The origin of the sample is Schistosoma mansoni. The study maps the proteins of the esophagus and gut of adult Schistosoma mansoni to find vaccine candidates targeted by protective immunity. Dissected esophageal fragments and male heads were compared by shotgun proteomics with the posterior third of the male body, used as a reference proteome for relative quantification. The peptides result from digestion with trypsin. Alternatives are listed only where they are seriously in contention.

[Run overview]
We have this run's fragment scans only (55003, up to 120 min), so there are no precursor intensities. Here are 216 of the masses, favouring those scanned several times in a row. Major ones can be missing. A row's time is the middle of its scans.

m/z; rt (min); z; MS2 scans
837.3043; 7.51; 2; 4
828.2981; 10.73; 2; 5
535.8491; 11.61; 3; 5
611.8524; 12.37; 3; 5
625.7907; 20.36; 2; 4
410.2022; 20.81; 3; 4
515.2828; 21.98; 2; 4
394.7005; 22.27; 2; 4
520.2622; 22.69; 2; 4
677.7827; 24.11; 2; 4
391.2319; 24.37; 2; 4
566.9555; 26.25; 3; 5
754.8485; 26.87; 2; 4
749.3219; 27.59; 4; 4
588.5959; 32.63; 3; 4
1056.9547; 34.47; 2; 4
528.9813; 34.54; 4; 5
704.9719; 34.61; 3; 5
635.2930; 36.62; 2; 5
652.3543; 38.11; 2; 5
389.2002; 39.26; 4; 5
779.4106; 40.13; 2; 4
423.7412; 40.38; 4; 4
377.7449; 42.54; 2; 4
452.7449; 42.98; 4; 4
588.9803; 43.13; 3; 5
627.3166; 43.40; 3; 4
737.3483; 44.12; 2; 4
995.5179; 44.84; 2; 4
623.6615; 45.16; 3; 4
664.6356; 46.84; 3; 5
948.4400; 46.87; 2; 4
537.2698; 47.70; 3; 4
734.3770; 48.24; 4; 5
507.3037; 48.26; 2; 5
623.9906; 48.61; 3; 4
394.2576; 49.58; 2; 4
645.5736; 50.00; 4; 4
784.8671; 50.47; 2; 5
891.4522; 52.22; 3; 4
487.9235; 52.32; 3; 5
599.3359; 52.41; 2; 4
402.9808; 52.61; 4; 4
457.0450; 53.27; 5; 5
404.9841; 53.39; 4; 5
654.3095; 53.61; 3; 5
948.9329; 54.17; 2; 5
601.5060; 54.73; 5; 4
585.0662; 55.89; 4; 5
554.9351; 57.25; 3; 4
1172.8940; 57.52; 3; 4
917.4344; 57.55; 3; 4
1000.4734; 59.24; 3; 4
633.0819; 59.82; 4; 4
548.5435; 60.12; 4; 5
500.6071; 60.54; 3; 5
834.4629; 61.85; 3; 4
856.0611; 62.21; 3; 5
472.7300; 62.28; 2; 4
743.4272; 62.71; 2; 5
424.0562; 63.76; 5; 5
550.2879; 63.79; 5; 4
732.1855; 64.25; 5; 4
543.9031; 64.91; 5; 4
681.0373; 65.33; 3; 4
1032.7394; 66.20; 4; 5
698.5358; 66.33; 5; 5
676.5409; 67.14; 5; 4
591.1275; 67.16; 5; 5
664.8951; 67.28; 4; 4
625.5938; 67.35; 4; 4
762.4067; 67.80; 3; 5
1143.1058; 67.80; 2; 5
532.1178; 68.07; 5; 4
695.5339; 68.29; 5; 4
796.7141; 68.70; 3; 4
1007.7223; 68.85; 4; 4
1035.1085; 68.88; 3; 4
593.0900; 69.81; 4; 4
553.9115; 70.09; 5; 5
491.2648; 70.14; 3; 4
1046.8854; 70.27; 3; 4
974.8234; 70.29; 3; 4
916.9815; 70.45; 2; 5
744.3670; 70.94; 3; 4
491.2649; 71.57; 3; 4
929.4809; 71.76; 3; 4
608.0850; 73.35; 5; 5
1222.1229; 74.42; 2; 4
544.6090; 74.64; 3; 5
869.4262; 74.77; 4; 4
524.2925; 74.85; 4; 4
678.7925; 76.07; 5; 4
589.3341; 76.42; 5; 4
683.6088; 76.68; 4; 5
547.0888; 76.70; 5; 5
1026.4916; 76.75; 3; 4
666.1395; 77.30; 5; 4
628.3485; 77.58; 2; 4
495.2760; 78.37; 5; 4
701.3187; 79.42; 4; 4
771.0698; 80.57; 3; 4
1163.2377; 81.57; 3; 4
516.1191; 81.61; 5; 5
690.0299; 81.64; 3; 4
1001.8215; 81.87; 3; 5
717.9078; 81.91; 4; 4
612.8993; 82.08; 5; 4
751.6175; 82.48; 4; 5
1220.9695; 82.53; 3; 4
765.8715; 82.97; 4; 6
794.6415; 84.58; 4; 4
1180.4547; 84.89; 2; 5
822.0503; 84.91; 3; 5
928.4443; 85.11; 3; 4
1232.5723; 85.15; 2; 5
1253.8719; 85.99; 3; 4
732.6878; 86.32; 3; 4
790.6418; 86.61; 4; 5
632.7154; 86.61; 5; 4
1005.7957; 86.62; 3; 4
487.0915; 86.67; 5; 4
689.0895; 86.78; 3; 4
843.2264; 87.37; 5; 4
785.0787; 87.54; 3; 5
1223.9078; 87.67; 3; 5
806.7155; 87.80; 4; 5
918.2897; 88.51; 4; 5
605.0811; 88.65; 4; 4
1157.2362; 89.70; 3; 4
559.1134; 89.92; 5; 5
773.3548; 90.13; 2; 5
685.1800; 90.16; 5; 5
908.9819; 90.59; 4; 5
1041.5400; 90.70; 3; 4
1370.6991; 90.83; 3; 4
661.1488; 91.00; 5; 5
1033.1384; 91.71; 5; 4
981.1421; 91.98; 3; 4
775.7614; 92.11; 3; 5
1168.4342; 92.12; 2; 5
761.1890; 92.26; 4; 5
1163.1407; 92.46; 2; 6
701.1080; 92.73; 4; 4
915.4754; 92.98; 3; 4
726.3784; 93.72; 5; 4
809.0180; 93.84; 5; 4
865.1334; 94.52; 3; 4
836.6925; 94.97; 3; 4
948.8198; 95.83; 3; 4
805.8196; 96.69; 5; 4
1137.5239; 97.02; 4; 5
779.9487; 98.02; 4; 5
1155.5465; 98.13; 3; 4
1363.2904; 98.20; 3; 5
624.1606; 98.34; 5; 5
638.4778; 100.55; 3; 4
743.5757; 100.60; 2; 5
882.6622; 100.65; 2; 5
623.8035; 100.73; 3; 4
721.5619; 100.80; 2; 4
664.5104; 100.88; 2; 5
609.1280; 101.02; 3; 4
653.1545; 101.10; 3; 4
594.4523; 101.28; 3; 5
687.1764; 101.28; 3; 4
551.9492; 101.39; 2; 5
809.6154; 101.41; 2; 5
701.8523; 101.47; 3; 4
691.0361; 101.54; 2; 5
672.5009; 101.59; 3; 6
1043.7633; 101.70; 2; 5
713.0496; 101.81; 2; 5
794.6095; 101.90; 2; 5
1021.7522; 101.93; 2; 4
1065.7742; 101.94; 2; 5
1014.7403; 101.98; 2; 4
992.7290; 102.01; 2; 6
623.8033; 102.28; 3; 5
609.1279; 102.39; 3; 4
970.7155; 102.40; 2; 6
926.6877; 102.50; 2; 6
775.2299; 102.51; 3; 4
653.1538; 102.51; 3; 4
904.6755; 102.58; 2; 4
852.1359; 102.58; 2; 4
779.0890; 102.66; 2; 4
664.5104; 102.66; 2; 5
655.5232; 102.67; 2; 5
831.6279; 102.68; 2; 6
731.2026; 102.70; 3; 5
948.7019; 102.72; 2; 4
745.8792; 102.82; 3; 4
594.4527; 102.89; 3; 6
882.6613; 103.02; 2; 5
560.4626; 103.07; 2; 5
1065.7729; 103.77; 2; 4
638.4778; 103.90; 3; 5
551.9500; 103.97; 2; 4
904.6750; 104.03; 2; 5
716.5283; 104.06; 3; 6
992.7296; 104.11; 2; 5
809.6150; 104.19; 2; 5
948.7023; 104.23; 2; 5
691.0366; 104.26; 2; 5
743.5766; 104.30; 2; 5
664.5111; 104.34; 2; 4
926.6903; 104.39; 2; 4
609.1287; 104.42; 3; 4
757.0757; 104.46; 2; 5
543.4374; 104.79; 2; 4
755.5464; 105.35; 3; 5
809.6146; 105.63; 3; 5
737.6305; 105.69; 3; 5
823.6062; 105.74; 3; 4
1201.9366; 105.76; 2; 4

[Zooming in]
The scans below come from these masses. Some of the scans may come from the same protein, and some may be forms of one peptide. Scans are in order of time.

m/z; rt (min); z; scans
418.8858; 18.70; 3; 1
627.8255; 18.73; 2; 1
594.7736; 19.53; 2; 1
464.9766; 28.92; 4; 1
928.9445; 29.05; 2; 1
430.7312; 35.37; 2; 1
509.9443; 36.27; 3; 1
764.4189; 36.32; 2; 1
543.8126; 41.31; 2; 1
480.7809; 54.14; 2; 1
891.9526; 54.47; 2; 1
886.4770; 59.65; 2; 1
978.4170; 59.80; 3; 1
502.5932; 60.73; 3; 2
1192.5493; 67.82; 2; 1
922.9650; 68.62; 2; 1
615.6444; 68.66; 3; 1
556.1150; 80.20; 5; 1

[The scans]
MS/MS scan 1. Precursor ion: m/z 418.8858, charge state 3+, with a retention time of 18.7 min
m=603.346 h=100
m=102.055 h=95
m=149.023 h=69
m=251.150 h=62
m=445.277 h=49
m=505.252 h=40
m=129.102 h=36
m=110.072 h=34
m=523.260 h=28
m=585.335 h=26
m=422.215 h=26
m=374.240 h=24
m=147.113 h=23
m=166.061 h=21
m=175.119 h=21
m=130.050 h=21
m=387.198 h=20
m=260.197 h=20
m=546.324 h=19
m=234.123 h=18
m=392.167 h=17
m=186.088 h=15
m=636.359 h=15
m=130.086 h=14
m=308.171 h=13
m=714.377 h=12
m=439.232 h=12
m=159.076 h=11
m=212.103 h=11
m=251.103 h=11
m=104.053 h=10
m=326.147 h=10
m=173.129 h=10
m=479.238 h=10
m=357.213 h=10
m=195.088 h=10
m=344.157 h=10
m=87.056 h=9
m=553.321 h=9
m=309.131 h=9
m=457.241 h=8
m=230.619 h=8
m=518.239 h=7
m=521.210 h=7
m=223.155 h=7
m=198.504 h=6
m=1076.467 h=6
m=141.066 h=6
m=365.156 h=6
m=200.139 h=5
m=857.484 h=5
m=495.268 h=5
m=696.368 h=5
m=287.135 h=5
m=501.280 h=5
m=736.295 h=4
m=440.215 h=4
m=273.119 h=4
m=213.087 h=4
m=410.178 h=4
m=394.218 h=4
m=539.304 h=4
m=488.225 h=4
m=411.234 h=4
Ion assignments: 147.113 = y1; 260.197 = y2; 374.240 = y3; 445.277 = y4; 546.324 = y5; 603.346 = y6; 251.150 = b2; 308.171 = b3; 422.215 = b4; 523.260 = b5; 129.102 = y1-H2O; 130.086 = y1-NH3; 357.213 = y3-NH3; 585.335 = y6-H2O; 714.377 = y7-H2O; 505.252 = b5-H2O; 223.155 = a2; 394.218 = a4; 495.268 = a5; 141.066 = internal-GT-H2O; 159.076 = internal-GT; 186.088 = internal-AN; 195.088 = internal-HG; 273.119 = internal-GNT; 287.135 = internal-TAN; 309.131 = internal-HGN; 344.157 = internal-GTAN; 410.178 = internal-HGNT; 87.056 = N immonium; 102.055 = E immonium; 110.072 = H immonium
Interpretation: IHGNTEGTANLK (confidence 99%)

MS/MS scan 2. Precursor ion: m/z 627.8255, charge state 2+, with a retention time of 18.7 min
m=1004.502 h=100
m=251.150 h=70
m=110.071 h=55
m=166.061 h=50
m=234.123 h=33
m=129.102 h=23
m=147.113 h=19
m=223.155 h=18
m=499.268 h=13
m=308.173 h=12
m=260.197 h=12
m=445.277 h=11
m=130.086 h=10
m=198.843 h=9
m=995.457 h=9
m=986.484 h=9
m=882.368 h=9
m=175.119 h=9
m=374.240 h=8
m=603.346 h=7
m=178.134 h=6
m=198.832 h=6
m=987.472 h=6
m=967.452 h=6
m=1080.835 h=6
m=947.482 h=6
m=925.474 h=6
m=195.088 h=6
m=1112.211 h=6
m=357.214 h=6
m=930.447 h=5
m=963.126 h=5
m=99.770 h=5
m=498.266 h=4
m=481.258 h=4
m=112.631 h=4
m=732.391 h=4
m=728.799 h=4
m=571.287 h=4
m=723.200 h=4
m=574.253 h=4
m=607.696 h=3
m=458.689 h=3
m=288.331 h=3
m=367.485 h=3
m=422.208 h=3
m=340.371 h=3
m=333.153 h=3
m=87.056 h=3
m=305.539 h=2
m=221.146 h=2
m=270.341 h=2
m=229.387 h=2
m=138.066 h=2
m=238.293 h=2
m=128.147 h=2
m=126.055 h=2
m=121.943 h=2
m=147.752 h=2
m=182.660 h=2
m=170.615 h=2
The same neutral mass as scan 1, in a different charge state and at about the same time. The peaks in common include scan 1's b2, b3, y1, y2, y3, y4 and y6.
Ion assignments: 147.113 = y1; 260.197 = y2; 374.240 = y3; 445.277 = y4; 603.346 = y6; 732.391 = y7; 947.482 = y9; 1004.502 = y10; 571.287 = y11++; 251.150 = b2; 308.173 = b3; 995.457 = b10; 129.102 = y1-H2O; 130.086 = y1-NH3; 357.214 = y3-NH3; 930.447 = y9-NH3; 986.484 = y10-H2O; 987.472 = y10-NH3; 223.155 = a2; 195.088 = internal-HG; 87.056 = N immonium; 110.071 = H immonium
Interpretation: IHGNTEGTANLK (confidence 99%)

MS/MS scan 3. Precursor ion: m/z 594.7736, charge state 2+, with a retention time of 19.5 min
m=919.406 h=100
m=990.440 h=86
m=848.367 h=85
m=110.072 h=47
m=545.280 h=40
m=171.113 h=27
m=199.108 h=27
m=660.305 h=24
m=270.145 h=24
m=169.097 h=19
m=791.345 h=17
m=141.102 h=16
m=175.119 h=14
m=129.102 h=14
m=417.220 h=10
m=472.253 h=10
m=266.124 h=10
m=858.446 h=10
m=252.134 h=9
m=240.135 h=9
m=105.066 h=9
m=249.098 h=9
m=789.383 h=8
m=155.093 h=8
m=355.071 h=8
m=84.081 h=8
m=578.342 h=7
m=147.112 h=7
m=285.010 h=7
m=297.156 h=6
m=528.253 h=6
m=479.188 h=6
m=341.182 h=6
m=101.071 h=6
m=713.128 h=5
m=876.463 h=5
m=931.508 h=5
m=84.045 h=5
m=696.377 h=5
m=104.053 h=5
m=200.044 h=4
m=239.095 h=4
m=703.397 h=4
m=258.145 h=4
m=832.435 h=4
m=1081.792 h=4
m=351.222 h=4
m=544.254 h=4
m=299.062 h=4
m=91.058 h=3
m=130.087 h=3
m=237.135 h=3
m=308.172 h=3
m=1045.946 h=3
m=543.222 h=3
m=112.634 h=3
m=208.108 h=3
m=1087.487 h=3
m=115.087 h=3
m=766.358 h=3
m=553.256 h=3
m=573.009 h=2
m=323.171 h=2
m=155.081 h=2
Ion assignments: 175.119 = y1; 417.220 = y4; 545.280 = y5; 660.305 = y6; 791.345 = y7; 848.367 = y8; 919.406 = y9; 990.440 = y10; 1087.487 = y11; 544.254 = y11++; 199.108 = b2; 270.145 = b3; 341.182 = b4; 528.253 = y5-NH3; 252.134 = b3-H2O; 323.171 = b4-H2O; 171.113 = a2; 141.102 = internal-PA-CO; 169.097 = internal-PA; 240.135 = internal-PAA; 297.156 = internal-PAAG; 543.222 = internal-PAAGMD; 84.045 = Q-NH3 immonium; 101.071 = Q immonium; 104.053 = M immonium
Interpretation: TPAAGMDQGGQR (confidence 99%)

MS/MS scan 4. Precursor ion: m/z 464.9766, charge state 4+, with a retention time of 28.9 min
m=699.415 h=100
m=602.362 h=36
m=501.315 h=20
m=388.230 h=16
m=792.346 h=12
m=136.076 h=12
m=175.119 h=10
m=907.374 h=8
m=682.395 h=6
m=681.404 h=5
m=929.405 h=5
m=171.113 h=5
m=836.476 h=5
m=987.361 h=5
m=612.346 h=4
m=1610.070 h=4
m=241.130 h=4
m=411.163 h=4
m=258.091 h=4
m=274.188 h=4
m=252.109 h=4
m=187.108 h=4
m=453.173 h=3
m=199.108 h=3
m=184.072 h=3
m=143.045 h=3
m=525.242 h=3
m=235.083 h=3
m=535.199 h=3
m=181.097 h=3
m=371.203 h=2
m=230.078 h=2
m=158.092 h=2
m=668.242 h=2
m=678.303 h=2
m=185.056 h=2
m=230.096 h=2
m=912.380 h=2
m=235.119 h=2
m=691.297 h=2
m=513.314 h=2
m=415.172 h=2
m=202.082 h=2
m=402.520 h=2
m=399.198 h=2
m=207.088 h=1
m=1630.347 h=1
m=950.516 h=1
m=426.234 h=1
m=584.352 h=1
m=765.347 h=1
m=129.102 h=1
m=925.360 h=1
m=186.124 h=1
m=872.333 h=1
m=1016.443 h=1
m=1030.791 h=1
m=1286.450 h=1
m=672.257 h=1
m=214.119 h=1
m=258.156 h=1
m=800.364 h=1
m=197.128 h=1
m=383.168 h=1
Ion assignments: 175.119 = y1; 274.188 = y2; 388.230 = y3; 501.315 = y4; 602.362 = y5; 699.415 = y6; 836.476 = y7; 950.516 = y8; 230.078 = b2; 907.374 = b7; 158.092 = y1-NH3; 371.203 = y3-NH3; 584.352 = y5-H2O; 681.404 = y6-H2O; 682.395 = y6-NH3; 202.082 = a2; 171.113 = internal-PT-CO; 181.097 = internal-PT-H2O; 186.124 = internal-NV-CO; 199.108 = internal-PT; 214.119 = internal-NV; 230.096 = internal-PC(cam)-CO; 235.119 = internal-HP; 252.109 = internal-NH; 258.091 = internal-PC(cam); 258.156 = internal-TR; 415.172 = internal-YNH; 426.234 = internal-PTIN; 535.199 = internal-PC(cam)YN; 672.257 = internal-PC(cam)YNH; 136.076 = Y immonium
Interpretation: NDTRPC(cam)YNHPTINVR (confidence 99%)

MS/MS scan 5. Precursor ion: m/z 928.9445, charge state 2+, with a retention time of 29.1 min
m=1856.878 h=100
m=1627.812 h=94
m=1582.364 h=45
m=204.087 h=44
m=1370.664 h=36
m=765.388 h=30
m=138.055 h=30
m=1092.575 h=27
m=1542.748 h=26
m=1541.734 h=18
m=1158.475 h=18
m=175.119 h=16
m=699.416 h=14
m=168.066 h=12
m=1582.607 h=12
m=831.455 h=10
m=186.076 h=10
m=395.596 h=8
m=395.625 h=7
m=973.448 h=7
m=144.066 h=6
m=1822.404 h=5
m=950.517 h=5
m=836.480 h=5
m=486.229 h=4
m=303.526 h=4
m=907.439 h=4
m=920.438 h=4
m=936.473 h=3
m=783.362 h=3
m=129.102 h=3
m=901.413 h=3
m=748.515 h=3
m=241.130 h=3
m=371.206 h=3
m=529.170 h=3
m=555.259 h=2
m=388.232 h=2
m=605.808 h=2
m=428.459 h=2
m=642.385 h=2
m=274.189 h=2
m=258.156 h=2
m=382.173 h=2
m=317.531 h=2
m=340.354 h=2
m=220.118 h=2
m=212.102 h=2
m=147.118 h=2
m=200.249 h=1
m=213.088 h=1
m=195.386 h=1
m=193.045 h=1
Same neutral mass as scan 4, at another charge and at about the same time. The peaks in common include that scan's y1, y2, y3, y6, y7 and y8.
Ion assignments: 175.119 = y1; 274.189 = y2; 388.232 = y3; 699.416 = y6; 836.480 = y7; 950.517 = y8; 1370.664 = y11; 1627.812 = y13; 1158.475 = b9; 371.206 = y3-NH3; 920.438 = prec-NH3++; 1856.878 = prec
Interpretation: NDTRPC(cam)YNHPTINVR (confidence 99%)

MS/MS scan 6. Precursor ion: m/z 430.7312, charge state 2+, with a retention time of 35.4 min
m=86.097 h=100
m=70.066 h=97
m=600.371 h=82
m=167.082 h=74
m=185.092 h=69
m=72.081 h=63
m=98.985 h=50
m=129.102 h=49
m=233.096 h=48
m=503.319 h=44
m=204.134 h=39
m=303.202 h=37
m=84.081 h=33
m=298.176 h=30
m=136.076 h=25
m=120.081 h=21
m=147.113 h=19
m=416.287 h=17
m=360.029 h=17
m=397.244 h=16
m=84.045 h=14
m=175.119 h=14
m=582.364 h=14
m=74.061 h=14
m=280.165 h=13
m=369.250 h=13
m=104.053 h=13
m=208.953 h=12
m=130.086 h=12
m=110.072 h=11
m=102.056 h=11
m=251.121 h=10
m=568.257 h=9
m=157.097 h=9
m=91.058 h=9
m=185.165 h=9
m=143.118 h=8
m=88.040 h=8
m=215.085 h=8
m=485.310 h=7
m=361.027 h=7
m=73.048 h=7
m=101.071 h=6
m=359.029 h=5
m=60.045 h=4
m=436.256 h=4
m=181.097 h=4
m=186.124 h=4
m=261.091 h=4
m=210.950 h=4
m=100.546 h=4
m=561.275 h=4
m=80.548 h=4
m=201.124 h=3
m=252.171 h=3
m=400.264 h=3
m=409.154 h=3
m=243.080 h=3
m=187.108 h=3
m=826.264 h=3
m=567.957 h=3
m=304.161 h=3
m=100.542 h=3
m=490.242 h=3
Ion assignments: 147.113 = y1; 204.134 = y2; 303.202 = y3; 416.287 = y4; 503.319 = y5; 600.371 = y6; 261.091 = b2; 129.102 = y1-H2O; 130.086 = y1-NH3; 186.124 = y2-H2O; 187.108 = y2-NH3; 485.310 = y5-H2O; 582.364 = y6-H2O; 243.080 = b2-H2O; 102.056 = a1; 233.096 = a2; 157.097 = internal-VG; 167.082 = internal-PS-H2O; 185.092 = internal-PS; 201.124 = internal-SI; 280.165 = internal-PSI-H2O; 298.176 = internal-PSI; 397.244 = internal-PSIV; 60.045 = S immonium; 70.066 = P immonium; 72.081 = V immonium; 84.045 = E-H2O immonium; 84.081 = K-NH3 immonium; 86.097 = L/I immonium; 104.053 = M immonium
Interpretation: EMPSIVGK (confidence 99%)

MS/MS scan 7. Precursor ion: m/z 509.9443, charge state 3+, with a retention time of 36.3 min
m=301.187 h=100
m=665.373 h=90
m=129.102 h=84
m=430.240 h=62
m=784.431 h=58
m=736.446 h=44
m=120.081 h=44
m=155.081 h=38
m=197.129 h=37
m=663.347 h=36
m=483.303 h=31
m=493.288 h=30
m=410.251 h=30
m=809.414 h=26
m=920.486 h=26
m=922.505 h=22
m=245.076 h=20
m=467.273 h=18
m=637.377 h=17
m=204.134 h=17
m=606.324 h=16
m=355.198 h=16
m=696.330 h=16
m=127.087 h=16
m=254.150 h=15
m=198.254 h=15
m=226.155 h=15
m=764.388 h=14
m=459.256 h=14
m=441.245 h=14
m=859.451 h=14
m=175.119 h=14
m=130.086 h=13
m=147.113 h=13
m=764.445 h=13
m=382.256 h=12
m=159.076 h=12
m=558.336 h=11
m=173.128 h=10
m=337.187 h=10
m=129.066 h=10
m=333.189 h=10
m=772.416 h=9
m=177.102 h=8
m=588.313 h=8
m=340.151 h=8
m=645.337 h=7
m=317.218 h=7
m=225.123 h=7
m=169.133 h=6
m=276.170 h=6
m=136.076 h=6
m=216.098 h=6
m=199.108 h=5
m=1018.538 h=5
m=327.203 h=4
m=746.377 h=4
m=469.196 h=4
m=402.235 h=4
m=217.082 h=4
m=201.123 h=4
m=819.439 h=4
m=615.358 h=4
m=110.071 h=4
Ion assignments: 147.113 = y1; 204.134 = y2; 301.187 = y3; 402.235 = y4; 459.256 = y5; 606.324 = y6; 663.347 = y7; 764.388 = y8; 920.486 = y10; 410.251 = b4; 665.373 = b7; 333.189 = b7++; 764.445 = b8; 922.505 = b10; 129.102 = y1-H2O; 130.086 = y1-NH3; 441.245 = y5-H2O; 588.313 = y6-H2O; 645.337 = y7-H2O; 746.377 = y8-H2O; 493.288 = b5-H2O; 382.256 = a4; 637.377 = a7; 736.446 = a8; 127.087 = internal-GP-CO; 155.081 = internal-GP; 159.076 = internal-TG; 169.133 = internal-PV-CO; 173.128 = internal-VT-CO; 197.129 = internal-PV; 199.108 = internal-TP; 201.123 = internal-VT; 254.150 = internal-GPV; 355.198 = internal-GPVT; 120.081 = F immonium
Interpretation: RGPVTPGVTGFGTPGK (confidence 90%)

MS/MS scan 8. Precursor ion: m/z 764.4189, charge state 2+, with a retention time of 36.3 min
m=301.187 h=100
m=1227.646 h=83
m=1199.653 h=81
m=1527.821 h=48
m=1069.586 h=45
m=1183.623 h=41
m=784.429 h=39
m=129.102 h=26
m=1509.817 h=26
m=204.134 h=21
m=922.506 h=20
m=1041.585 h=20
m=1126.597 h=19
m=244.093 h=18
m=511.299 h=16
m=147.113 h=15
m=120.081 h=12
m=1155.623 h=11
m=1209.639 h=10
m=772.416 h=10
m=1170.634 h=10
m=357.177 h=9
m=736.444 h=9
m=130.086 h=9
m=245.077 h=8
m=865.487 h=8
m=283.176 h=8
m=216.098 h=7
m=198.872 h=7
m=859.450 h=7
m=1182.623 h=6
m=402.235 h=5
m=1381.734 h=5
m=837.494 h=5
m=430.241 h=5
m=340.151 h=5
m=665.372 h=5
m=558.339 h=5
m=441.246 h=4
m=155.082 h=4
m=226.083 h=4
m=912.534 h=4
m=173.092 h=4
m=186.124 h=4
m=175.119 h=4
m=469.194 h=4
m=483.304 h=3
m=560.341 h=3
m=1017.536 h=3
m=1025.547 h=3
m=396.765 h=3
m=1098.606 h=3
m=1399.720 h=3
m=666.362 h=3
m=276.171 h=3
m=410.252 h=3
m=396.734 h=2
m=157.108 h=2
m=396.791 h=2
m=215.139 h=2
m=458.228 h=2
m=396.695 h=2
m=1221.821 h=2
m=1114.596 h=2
The same neutral mass as scan 7, at another charge and at about the same time. Recurring here: that scan's b4, b7, b10, y1, y2, y3 and y4.
Ion assignments: 147.113 = y1; 204.134 = y2; 301.187 = y3; 402.235 = y4; 1017.536 = y11; 410.252 = b4; 511.299 = b5; 665.372 = b7; 865.487 = b9; 922.506 = b10; 1069.586 = b11; 1126.597 = b12; 1227.646 = b13; 1381.734 = b15; 129.102 = y1-H2O; 130.086 = y1-NH3; 186.124 = y2-H2O; 283.176 = y3-H2O; 441.246 = y5-H2O; 1199.653 = y13-H2O; 1209.639 = b13-H2O; 483.304 = a5; 837.494 = a9; 1041.585 = a11; 1098.606 = a12; 1527.821 = prec; 155.082 = internal-GP; 120.081 = F immonium
Interpretation: RGPVTPGVTGFGTPGK (confidence 99%)

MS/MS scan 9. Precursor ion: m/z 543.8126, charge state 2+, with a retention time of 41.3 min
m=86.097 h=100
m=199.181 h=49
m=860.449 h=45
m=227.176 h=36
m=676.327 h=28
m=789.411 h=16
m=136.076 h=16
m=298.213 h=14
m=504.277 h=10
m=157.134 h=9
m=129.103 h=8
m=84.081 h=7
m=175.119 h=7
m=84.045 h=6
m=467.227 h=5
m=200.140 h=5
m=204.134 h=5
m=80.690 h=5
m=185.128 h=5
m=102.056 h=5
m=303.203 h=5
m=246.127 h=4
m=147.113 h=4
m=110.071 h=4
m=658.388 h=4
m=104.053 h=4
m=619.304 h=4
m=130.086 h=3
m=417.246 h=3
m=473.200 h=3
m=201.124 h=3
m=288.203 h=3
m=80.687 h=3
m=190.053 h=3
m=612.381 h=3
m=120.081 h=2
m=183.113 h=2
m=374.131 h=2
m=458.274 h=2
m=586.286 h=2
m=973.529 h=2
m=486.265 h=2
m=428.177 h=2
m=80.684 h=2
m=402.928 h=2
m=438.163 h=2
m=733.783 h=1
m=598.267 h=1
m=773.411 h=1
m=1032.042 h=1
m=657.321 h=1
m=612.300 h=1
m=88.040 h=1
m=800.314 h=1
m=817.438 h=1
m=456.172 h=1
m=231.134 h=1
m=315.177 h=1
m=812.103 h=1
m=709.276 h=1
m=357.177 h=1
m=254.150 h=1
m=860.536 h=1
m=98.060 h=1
Ion assignments: 147.113 = y1; 204.134 = y2; 303.203 = y3; 417.246 = y4; 504.277 = y5; 619.304 = y6; 676.327 = y7; 789.411 = y8; 860.449 = y9; 973.529 = y10; 227.176 = b2; 298.213 = b3; 129.103 = y1-H2O; 130.086 = y1-NH3; 486.265 = y5-H2O; 199.181 = a2; 157.134 = internal-LA-CO; 185.128 = internal-LA; 357.177 = internal-ALGD; 374.131 = internal-GDSN; 84.081 = K-NH3 immonium; 86.097 = L/I immonium; 88.040 = D immonium
Interpretation: LLALGDSNVGK (confidence 99%)

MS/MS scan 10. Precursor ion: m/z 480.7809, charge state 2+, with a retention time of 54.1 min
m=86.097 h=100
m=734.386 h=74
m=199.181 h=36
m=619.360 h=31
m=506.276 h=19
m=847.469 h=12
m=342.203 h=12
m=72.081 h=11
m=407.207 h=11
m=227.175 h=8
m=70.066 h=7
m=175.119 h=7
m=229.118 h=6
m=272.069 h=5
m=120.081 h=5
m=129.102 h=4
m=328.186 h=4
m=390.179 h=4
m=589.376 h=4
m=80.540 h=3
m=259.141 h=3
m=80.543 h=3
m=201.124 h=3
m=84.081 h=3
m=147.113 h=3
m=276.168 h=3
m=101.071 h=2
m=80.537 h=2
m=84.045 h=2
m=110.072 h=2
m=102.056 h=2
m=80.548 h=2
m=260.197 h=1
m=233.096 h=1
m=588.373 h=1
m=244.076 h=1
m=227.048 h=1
Ion assignments: 175.119 = y1; 276.168 = y2; 407.207 = y3; 506.276 = y4; 619.360 = y5; 734.386 = y6; 847.469 = y7; 227.175 = b2; 342.203 = b3; 259.141 = y2-NH3; 390.179 = y3-NH3; 199.181 = a2; 201.124 = internal-LD-CO; 229.118 = internal-LD; 233.096 = internal-MT; 328.186 = internal-DLV; 72.081 = V immonium; 86.097 = L/I immonium
Interpretation: LLDLVMTR (confidence 99%)

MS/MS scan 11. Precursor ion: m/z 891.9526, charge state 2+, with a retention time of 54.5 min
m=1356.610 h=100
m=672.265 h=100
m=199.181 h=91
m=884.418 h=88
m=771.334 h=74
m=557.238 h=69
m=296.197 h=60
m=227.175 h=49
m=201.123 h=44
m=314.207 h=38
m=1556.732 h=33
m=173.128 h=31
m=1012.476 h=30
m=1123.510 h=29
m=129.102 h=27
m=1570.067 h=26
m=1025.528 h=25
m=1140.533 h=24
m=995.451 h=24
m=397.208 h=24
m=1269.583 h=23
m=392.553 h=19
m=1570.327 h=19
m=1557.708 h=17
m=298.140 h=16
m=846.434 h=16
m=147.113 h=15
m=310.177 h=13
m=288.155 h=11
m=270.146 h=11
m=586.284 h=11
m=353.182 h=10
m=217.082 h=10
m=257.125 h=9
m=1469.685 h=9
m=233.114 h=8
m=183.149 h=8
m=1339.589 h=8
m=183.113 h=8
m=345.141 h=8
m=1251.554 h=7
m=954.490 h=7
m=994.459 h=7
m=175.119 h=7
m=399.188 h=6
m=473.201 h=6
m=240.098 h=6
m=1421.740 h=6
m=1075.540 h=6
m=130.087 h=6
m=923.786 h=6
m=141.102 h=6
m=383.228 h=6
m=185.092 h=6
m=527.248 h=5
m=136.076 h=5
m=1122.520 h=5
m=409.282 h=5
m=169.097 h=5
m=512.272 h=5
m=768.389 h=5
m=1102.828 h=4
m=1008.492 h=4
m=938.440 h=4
Ion assignments: 147.113 = y1; 310.177 = y2; 397.208 = y3; 557.238 = y4; 672.265 = y5; 771.334 = y6; 884.418 = y7; 1012.476 = y8; 1140.533 = y9; 1269.583 = y10; 1356.610 = y11; 1469.685 = y12; 1556.732 = y13; 227.175 = b2; 314.207 = b3; 129.102 = y1-H2O; 130.087 = y1-NH3; 994.459 = y8-H2O; 995.451 = y8-NH3; 1122.520 = y9-H2O; 1123.510 = y9-NH3; 1339.589 = y11-NH3; 296.197 = b3-H2O; 409.282 = b4-H2O; 199.181 = a2; 173.128 = internal-IS-CO; 183.113 = internal-IS-H2O; 201.123 = internal-IS; 217.082 = internal-SE; 257.125 = internal-QQ; 270.146 = internal-SLS-H2O; 288.155 = internal-SLS; 345.141 = internal-SEQ; 473.201 = internal-SEQQ; 136.076 = Y immonium
Interpretation: LISLSEQQLVDC(cam)SYK (confidence 99%)

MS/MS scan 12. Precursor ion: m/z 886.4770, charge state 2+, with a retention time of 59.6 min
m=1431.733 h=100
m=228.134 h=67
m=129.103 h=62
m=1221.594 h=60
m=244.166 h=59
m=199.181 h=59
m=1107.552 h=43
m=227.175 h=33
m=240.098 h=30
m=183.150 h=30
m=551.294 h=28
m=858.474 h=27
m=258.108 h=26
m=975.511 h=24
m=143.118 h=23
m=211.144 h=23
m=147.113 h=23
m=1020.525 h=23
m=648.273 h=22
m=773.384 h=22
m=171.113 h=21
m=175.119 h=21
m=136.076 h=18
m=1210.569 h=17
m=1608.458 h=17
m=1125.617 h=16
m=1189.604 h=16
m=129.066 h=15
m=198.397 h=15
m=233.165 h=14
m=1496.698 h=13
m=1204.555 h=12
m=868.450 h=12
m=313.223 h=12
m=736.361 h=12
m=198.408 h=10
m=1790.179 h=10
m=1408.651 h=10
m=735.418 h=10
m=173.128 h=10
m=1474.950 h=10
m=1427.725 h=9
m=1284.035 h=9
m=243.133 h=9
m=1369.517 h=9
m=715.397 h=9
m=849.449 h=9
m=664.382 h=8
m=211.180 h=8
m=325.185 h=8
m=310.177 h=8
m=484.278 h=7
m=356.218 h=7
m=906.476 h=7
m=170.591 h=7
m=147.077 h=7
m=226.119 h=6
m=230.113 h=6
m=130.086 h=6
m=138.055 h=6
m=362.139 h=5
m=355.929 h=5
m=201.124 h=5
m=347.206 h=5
Ion assignments: 147.113 = y1; 244.166 = y2; 715.397 = y6; 975.511 = y8; 1189.604 = y10; 773.384 = y13++; 227.175 = b2; 356.218 = b3; 484.278 = b4; 129.103 = y1-H2O; 130.086 = y1-NH3; 1125.617 = y10-CH4SO; 199.181 = a2; 362.139 = internal-DVM(ox)
Interpretation: LIEQVDVM(ox)LTQEIPK (confidence 99%)

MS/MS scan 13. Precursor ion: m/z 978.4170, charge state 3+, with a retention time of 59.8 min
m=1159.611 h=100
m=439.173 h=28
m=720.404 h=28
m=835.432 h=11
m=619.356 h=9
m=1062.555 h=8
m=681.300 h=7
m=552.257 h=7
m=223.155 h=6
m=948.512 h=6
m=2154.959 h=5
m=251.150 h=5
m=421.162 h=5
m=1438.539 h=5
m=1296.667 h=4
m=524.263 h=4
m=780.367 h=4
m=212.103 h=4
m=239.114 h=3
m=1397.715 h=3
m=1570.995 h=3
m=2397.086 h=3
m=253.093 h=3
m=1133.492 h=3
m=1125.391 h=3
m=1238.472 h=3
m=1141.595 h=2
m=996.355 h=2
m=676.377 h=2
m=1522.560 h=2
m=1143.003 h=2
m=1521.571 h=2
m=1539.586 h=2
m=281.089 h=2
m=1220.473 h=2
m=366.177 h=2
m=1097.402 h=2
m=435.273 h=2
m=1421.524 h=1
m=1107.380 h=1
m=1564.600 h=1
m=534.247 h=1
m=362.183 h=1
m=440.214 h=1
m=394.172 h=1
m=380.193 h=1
Ion assignments: 253.093 = b2; 366.177 = b3; 212.103 = b4++; 1133.492 = b10
Interpretation: HDLGLEGYTM(ox)GLNQFC(cam)DM(ox)DWEEIK (confidence 30%); something else (confidence 70%)

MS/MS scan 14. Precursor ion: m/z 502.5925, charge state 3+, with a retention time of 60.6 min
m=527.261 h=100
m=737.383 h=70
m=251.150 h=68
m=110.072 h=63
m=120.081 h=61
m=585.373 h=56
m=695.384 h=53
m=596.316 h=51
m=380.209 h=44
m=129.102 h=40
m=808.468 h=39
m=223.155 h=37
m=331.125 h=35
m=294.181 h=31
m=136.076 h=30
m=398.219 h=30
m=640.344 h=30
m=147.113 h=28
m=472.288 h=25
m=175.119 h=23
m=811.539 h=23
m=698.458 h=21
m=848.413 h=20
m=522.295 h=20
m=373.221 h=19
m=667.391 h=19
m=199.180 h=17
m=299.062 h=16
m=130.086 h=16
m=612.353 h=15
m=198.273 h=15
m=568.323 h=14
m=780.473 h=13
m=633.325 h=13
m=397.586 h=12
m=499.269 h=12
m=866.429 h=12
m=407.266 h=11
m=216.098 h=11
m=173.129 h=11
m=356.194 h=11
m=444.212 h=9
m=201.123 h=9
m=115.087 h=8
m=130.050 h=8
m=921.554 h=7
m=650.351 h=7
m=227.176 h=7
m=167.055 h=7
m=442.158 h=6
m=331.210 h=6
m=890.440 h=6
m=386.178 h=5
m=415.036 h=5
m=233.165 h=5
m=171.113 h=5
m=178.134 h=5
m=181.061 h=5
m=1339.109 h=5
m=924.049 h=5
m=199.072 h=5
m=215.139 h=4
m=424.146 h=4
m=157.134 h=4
Ion assignments: 147.113 = y1; 294.181 = y2; 407.266 = y3; 522.295 = y4; 650.351 = y5; 737.383 = y6; 866.429 = y7; 251.150 = b2; 398.219 = b3; 527.261 = b4; 640.344 = b5; 129.102 = y1-H2O; 130.086 = y1-NH3; 633.325 = y5-NH3; 848.413 = y7-H2O; 380.209 = b3-H2O; 223.155 = a2; 499.269 = a4; 612.353 = a5; 216.098 = internal-SQ; 331.125 = internal-SQD; 444.212 = internal-SQDL; 110.072 = H immonium; 120.081 = F immonium
Interpretation: HLFELESQDLFK (confidence 99%)

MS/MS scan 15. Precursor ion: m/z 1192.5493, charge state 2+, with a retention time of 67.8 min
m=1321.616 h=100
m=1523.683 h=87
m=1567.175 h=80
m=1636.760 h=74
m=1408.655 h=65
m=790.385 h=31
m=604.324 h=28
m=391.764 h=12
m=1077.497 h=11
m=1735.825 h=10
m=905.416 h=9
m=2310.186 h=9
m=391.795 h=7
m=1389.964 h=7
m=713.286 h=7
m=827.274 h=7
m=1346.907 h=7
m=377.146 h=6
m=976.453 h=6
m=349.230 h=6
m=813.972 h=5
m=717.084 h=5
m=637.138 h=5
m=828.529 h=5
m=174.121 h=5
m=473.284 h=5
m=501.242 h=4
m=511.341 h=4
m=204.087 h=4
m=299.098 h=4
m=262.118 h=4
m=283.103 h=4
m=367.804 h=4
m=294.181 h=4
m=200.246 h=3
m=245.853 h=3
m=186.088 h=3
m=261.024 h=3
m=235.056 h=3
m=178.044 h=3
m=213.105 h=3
Ion assignments: 473.284 = y4; 604.324 = y5; 790.385 = y7; 905.416 = y8; 1077.497 = y10; 1321.616 = y12; 1523.683 = y14; 1636.760 = y15; 1735.825 = y16; 186.088 = b3; 976.453 = b10; 1408.655 = b14; 262.118 = internal-FN; 377.146 = internal-FND
Interpretation: GGAFNDSVIDSPFTADADMAINR (confidence 99%)

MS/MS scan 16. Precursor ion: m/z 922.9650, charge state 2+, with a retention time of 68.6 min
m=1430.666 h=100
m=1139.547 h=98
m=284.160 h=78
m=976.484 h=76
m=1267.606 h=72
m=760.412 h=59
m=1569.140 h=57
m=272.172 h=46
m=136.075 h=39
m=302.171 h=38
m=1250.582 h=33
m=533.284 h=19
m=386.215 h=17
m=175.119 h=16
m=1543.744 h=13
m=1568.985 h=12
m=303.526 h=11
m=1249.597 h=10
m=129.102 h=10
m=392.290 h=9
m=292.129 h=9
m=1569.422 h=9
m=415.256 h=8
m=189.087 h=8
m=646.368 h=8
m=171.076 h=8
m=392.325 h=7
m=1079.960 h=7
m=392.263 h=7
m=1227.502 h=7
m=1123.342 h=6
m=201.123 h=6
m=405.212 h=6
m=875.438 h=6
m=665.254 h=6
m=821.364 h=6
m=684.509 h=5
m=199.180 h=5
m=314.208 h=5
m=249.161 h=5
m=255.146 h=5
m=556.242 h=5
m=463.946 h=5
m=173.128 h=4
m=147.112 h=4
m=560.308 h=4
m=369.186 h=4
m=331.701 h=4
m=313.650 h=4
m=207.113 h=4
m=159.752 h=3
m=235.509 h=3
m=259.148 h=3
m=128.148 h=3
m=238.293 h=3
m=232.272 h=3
Ion assignments: 175.119 = y1; 272.172 = y2; 386.215 = y3; 533.284 = y4; 646.368 = y5; 760.412 = y6; 875.438 = y7; 976.484 = y8; 1139.547 = y9; 1267.606 = y10; 1430.666 = y11; 1543.744 = y12; 189.087 = b2; 302.171 = b3; 415.256 = b4; 255.146 = y2-NH3; 369.186 = y3-NH3; 1249.597 = y10-H2O; 1250.582 = y10-NH3; 171.076 = b2-H2O; 284.160 = b3-H2O; 560.308 = b5-H2O; 173.128 = internal-SL-CO; 201.123 = internal-SL; 292.129 = internal-YQ; 314.208 = internal-SLL; 405.212 = internal-LYQ; 556.242 = internal-YQYT; 136.075 = Y immonium
Interpretation: TSLLYQYTDNIFNPR (confidence 99%)

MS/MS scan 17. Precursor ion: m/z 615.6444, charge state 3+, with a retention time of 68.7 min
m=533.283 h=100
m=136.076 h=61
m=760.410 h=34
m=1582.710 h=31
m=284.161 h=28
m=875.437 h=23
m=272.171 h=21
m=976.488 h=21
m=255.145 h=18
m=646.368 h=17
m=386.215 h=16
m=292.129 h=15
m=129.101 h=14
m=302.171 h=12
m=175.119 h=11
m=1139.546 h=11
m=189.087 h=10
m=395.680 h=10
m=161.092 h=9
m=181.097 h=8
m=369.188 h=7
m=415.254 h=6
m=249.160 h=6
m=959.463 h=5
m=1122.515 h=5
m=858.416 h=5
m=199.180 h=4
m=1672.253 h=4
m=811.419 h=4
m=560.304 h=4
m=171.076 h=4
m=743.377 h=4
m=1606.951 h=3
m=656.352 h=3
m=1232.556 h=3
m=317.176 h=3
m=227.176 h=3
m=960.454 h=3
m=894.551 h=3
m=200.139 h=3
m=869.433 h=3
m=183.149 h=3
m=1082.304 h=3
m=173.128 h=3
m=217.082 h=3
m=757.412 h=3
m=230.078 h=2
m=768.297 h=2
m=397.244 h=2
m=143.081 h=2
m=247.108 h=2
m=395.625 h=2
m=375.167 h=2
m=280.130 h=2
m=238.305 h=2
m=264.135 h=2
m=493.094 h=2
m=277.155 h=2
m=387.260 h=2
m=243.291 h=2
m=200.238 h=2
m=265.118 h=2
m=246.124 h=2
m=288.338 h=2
Same neutral mass as scan 16, in a different charge state and at about the same time. The peaks in common include that scan's y2, y3, y4, y5, y6, y7, y8 and y9.
Ion assignments: 175.119 = y1; 272.171 = y2; 386.215 = y3; 533.283 = y4; 646.368 = y5; 760.410 = y6; 875.437 = y7; 976.488 = y8; 1139.546 = y9; 189.087 = b2; 302.171 = b3; 415.254 = b4; 869.433 = b7; 255.145 = y2-NH3; 369.188 = y3-NH3; 743.377 = y6-NH3; 858.416 = y7-NH3; 959.463 = y8-NH3; 1122.515 = y9-NH3; 171.076 = b2-H2O; 284.161 = b3-H2O; 397.244 = b4-H2O; 560.304 = b5-H2O; 161.092 = a2; 387.260 = a4; 199.180 = internal-LL-CO; 217.082 = internal-TD; 227.176 = internal-LL; 230.078 = internal-DN; 247.108 = internal-YT-H2O; 249.160 = internal-LY-CO; 264.135 = internal-YQ-CO; 265.118 = internal-YT; 277.155 = internal-LY; 292.129 = internal-YQ; 136.076 = Y immonium
Interpretation: TSLLYQYTDNIFNPR (confidence 99%)

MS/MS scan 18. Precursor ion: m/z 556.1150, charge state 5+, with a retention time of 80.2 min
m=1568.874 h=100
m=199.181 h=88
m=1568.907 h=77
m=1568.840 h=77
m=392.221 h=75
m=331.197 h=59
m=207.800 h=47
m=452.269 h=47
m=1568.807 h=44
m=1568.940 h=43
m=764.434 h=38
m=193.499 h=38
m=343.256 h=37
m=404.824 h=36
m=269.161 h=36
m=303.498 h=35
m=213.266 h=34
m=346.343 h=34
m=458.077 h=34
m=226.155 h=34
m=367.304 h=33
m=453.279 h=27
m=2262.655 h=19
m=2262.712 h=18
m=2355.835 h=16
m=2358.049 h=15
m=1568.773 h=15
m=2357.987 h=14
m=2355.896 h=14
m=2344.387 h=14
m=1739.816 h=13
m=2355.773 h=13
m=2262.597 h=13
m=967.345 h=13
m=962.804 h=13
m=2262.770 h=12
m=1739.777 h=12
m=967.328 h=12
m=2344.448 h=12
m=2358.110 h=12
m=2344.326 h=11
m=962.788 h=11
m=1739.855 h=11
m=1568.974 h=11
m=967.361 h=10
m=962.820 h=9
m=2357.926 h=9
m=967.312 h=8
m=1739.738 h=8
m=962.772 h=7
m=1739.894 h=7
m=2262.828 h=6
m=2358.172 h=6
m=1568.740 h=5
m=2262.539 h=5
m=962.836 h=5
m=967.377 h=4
Ion assignments: nothing assigned
Interpretation: no peptide assigned

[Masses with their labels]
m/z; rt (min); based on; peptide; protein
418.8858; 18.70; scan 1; IHGNTEGTANLK; Putative rab (A0A3Q0KN12)
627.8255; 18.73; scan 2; IHGNTEGTANLK; Putative rab (A0A3Q0KN12)
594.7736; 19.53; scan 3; TPAAGMDQGGQR; Putative 40s ribosomal protein S10 (G4VIL3)
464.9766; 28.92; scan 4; NDTRPC(cam)YNHPTINVR; Putative 40s ribosomal protein S10 (G4VIL3)
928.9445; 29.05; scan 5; NDTRPC(cam)YNHPTINVR; Putative 40s ribosomal protein S10 (G4VIL3)
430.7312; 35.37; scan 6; EMPSIVGK; Eh domain containing/past-1-related (A0A3Q0KCZ7)
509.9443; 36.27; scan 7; RGPVTPGVTGFGTPGK; Putative 40s ribosomal protein S10 (G4VIL3)
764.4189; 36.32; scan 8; RGPVTPGVTGFGTPGK; Putative 40s ribosomal protein S10 (G4VIL3)
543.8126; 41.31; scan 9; LLALGDSNVGK; Putative rab (A0A3Q0KN12)
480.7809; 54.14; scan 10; LLDLVMTR; Putative rab (A0A3Q0KN12)
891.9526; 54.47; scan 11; LISLSEQQLVDC(cam)SYK; Cathepsin L (A0A5K4FCS2)
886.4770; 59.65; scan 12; LIEQVDVM(ox)LTQEIPK; Eh domain containing/past-1-related (A0A3Q0KCZ7)
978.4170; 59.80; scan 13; HDLGLEGYTM(ox)GLNQFC(cam)DM(ox)DWEEIK (only a guess); Cathepsin L (A0A5K4FCS2), if the peptide is right
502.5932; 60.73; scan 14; HLFELESQDLFK; Eh domain containing/past-1-related (A0A3Q0KCZ7)
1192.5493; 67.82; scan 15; GGAFNDSVIDSPFTADADMAINR; Eh domain containing/past-1-related (A0A3Q0KCZ7)
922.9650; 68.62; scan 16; TSLLYQYTDNIFNPR; Putative rab (A0A3Q0KN12)
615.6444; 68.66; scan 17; TSLLYQYTDNIFNPR; Putative rab (A0A3Q0KN12)
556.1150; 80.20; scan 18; unlabelled; -

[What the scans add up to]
- Scans 1, 2, 9, 10, 16 and 17: 4 peptides of Putative rab (A0A3Q0KN12). These scans cover residues 23-48, 188-195 and 205-216 of its 226 residues.
- Scans 3, 4, 5, 7 and 8: 3 peptides of Putative 40s ribosomal protein S10 (G4VIL3). These scans cover residues 25-39, 101-112 and 123-138 of its 159 residues.
- Scans 6, 12, 14 and 15: 4 peptides of Eh domain containing/past-1-related (A0A3Q0KCZ7). These scans cover residues 263-274, 311-318, 372-386 and 408-430 of its 472 residues.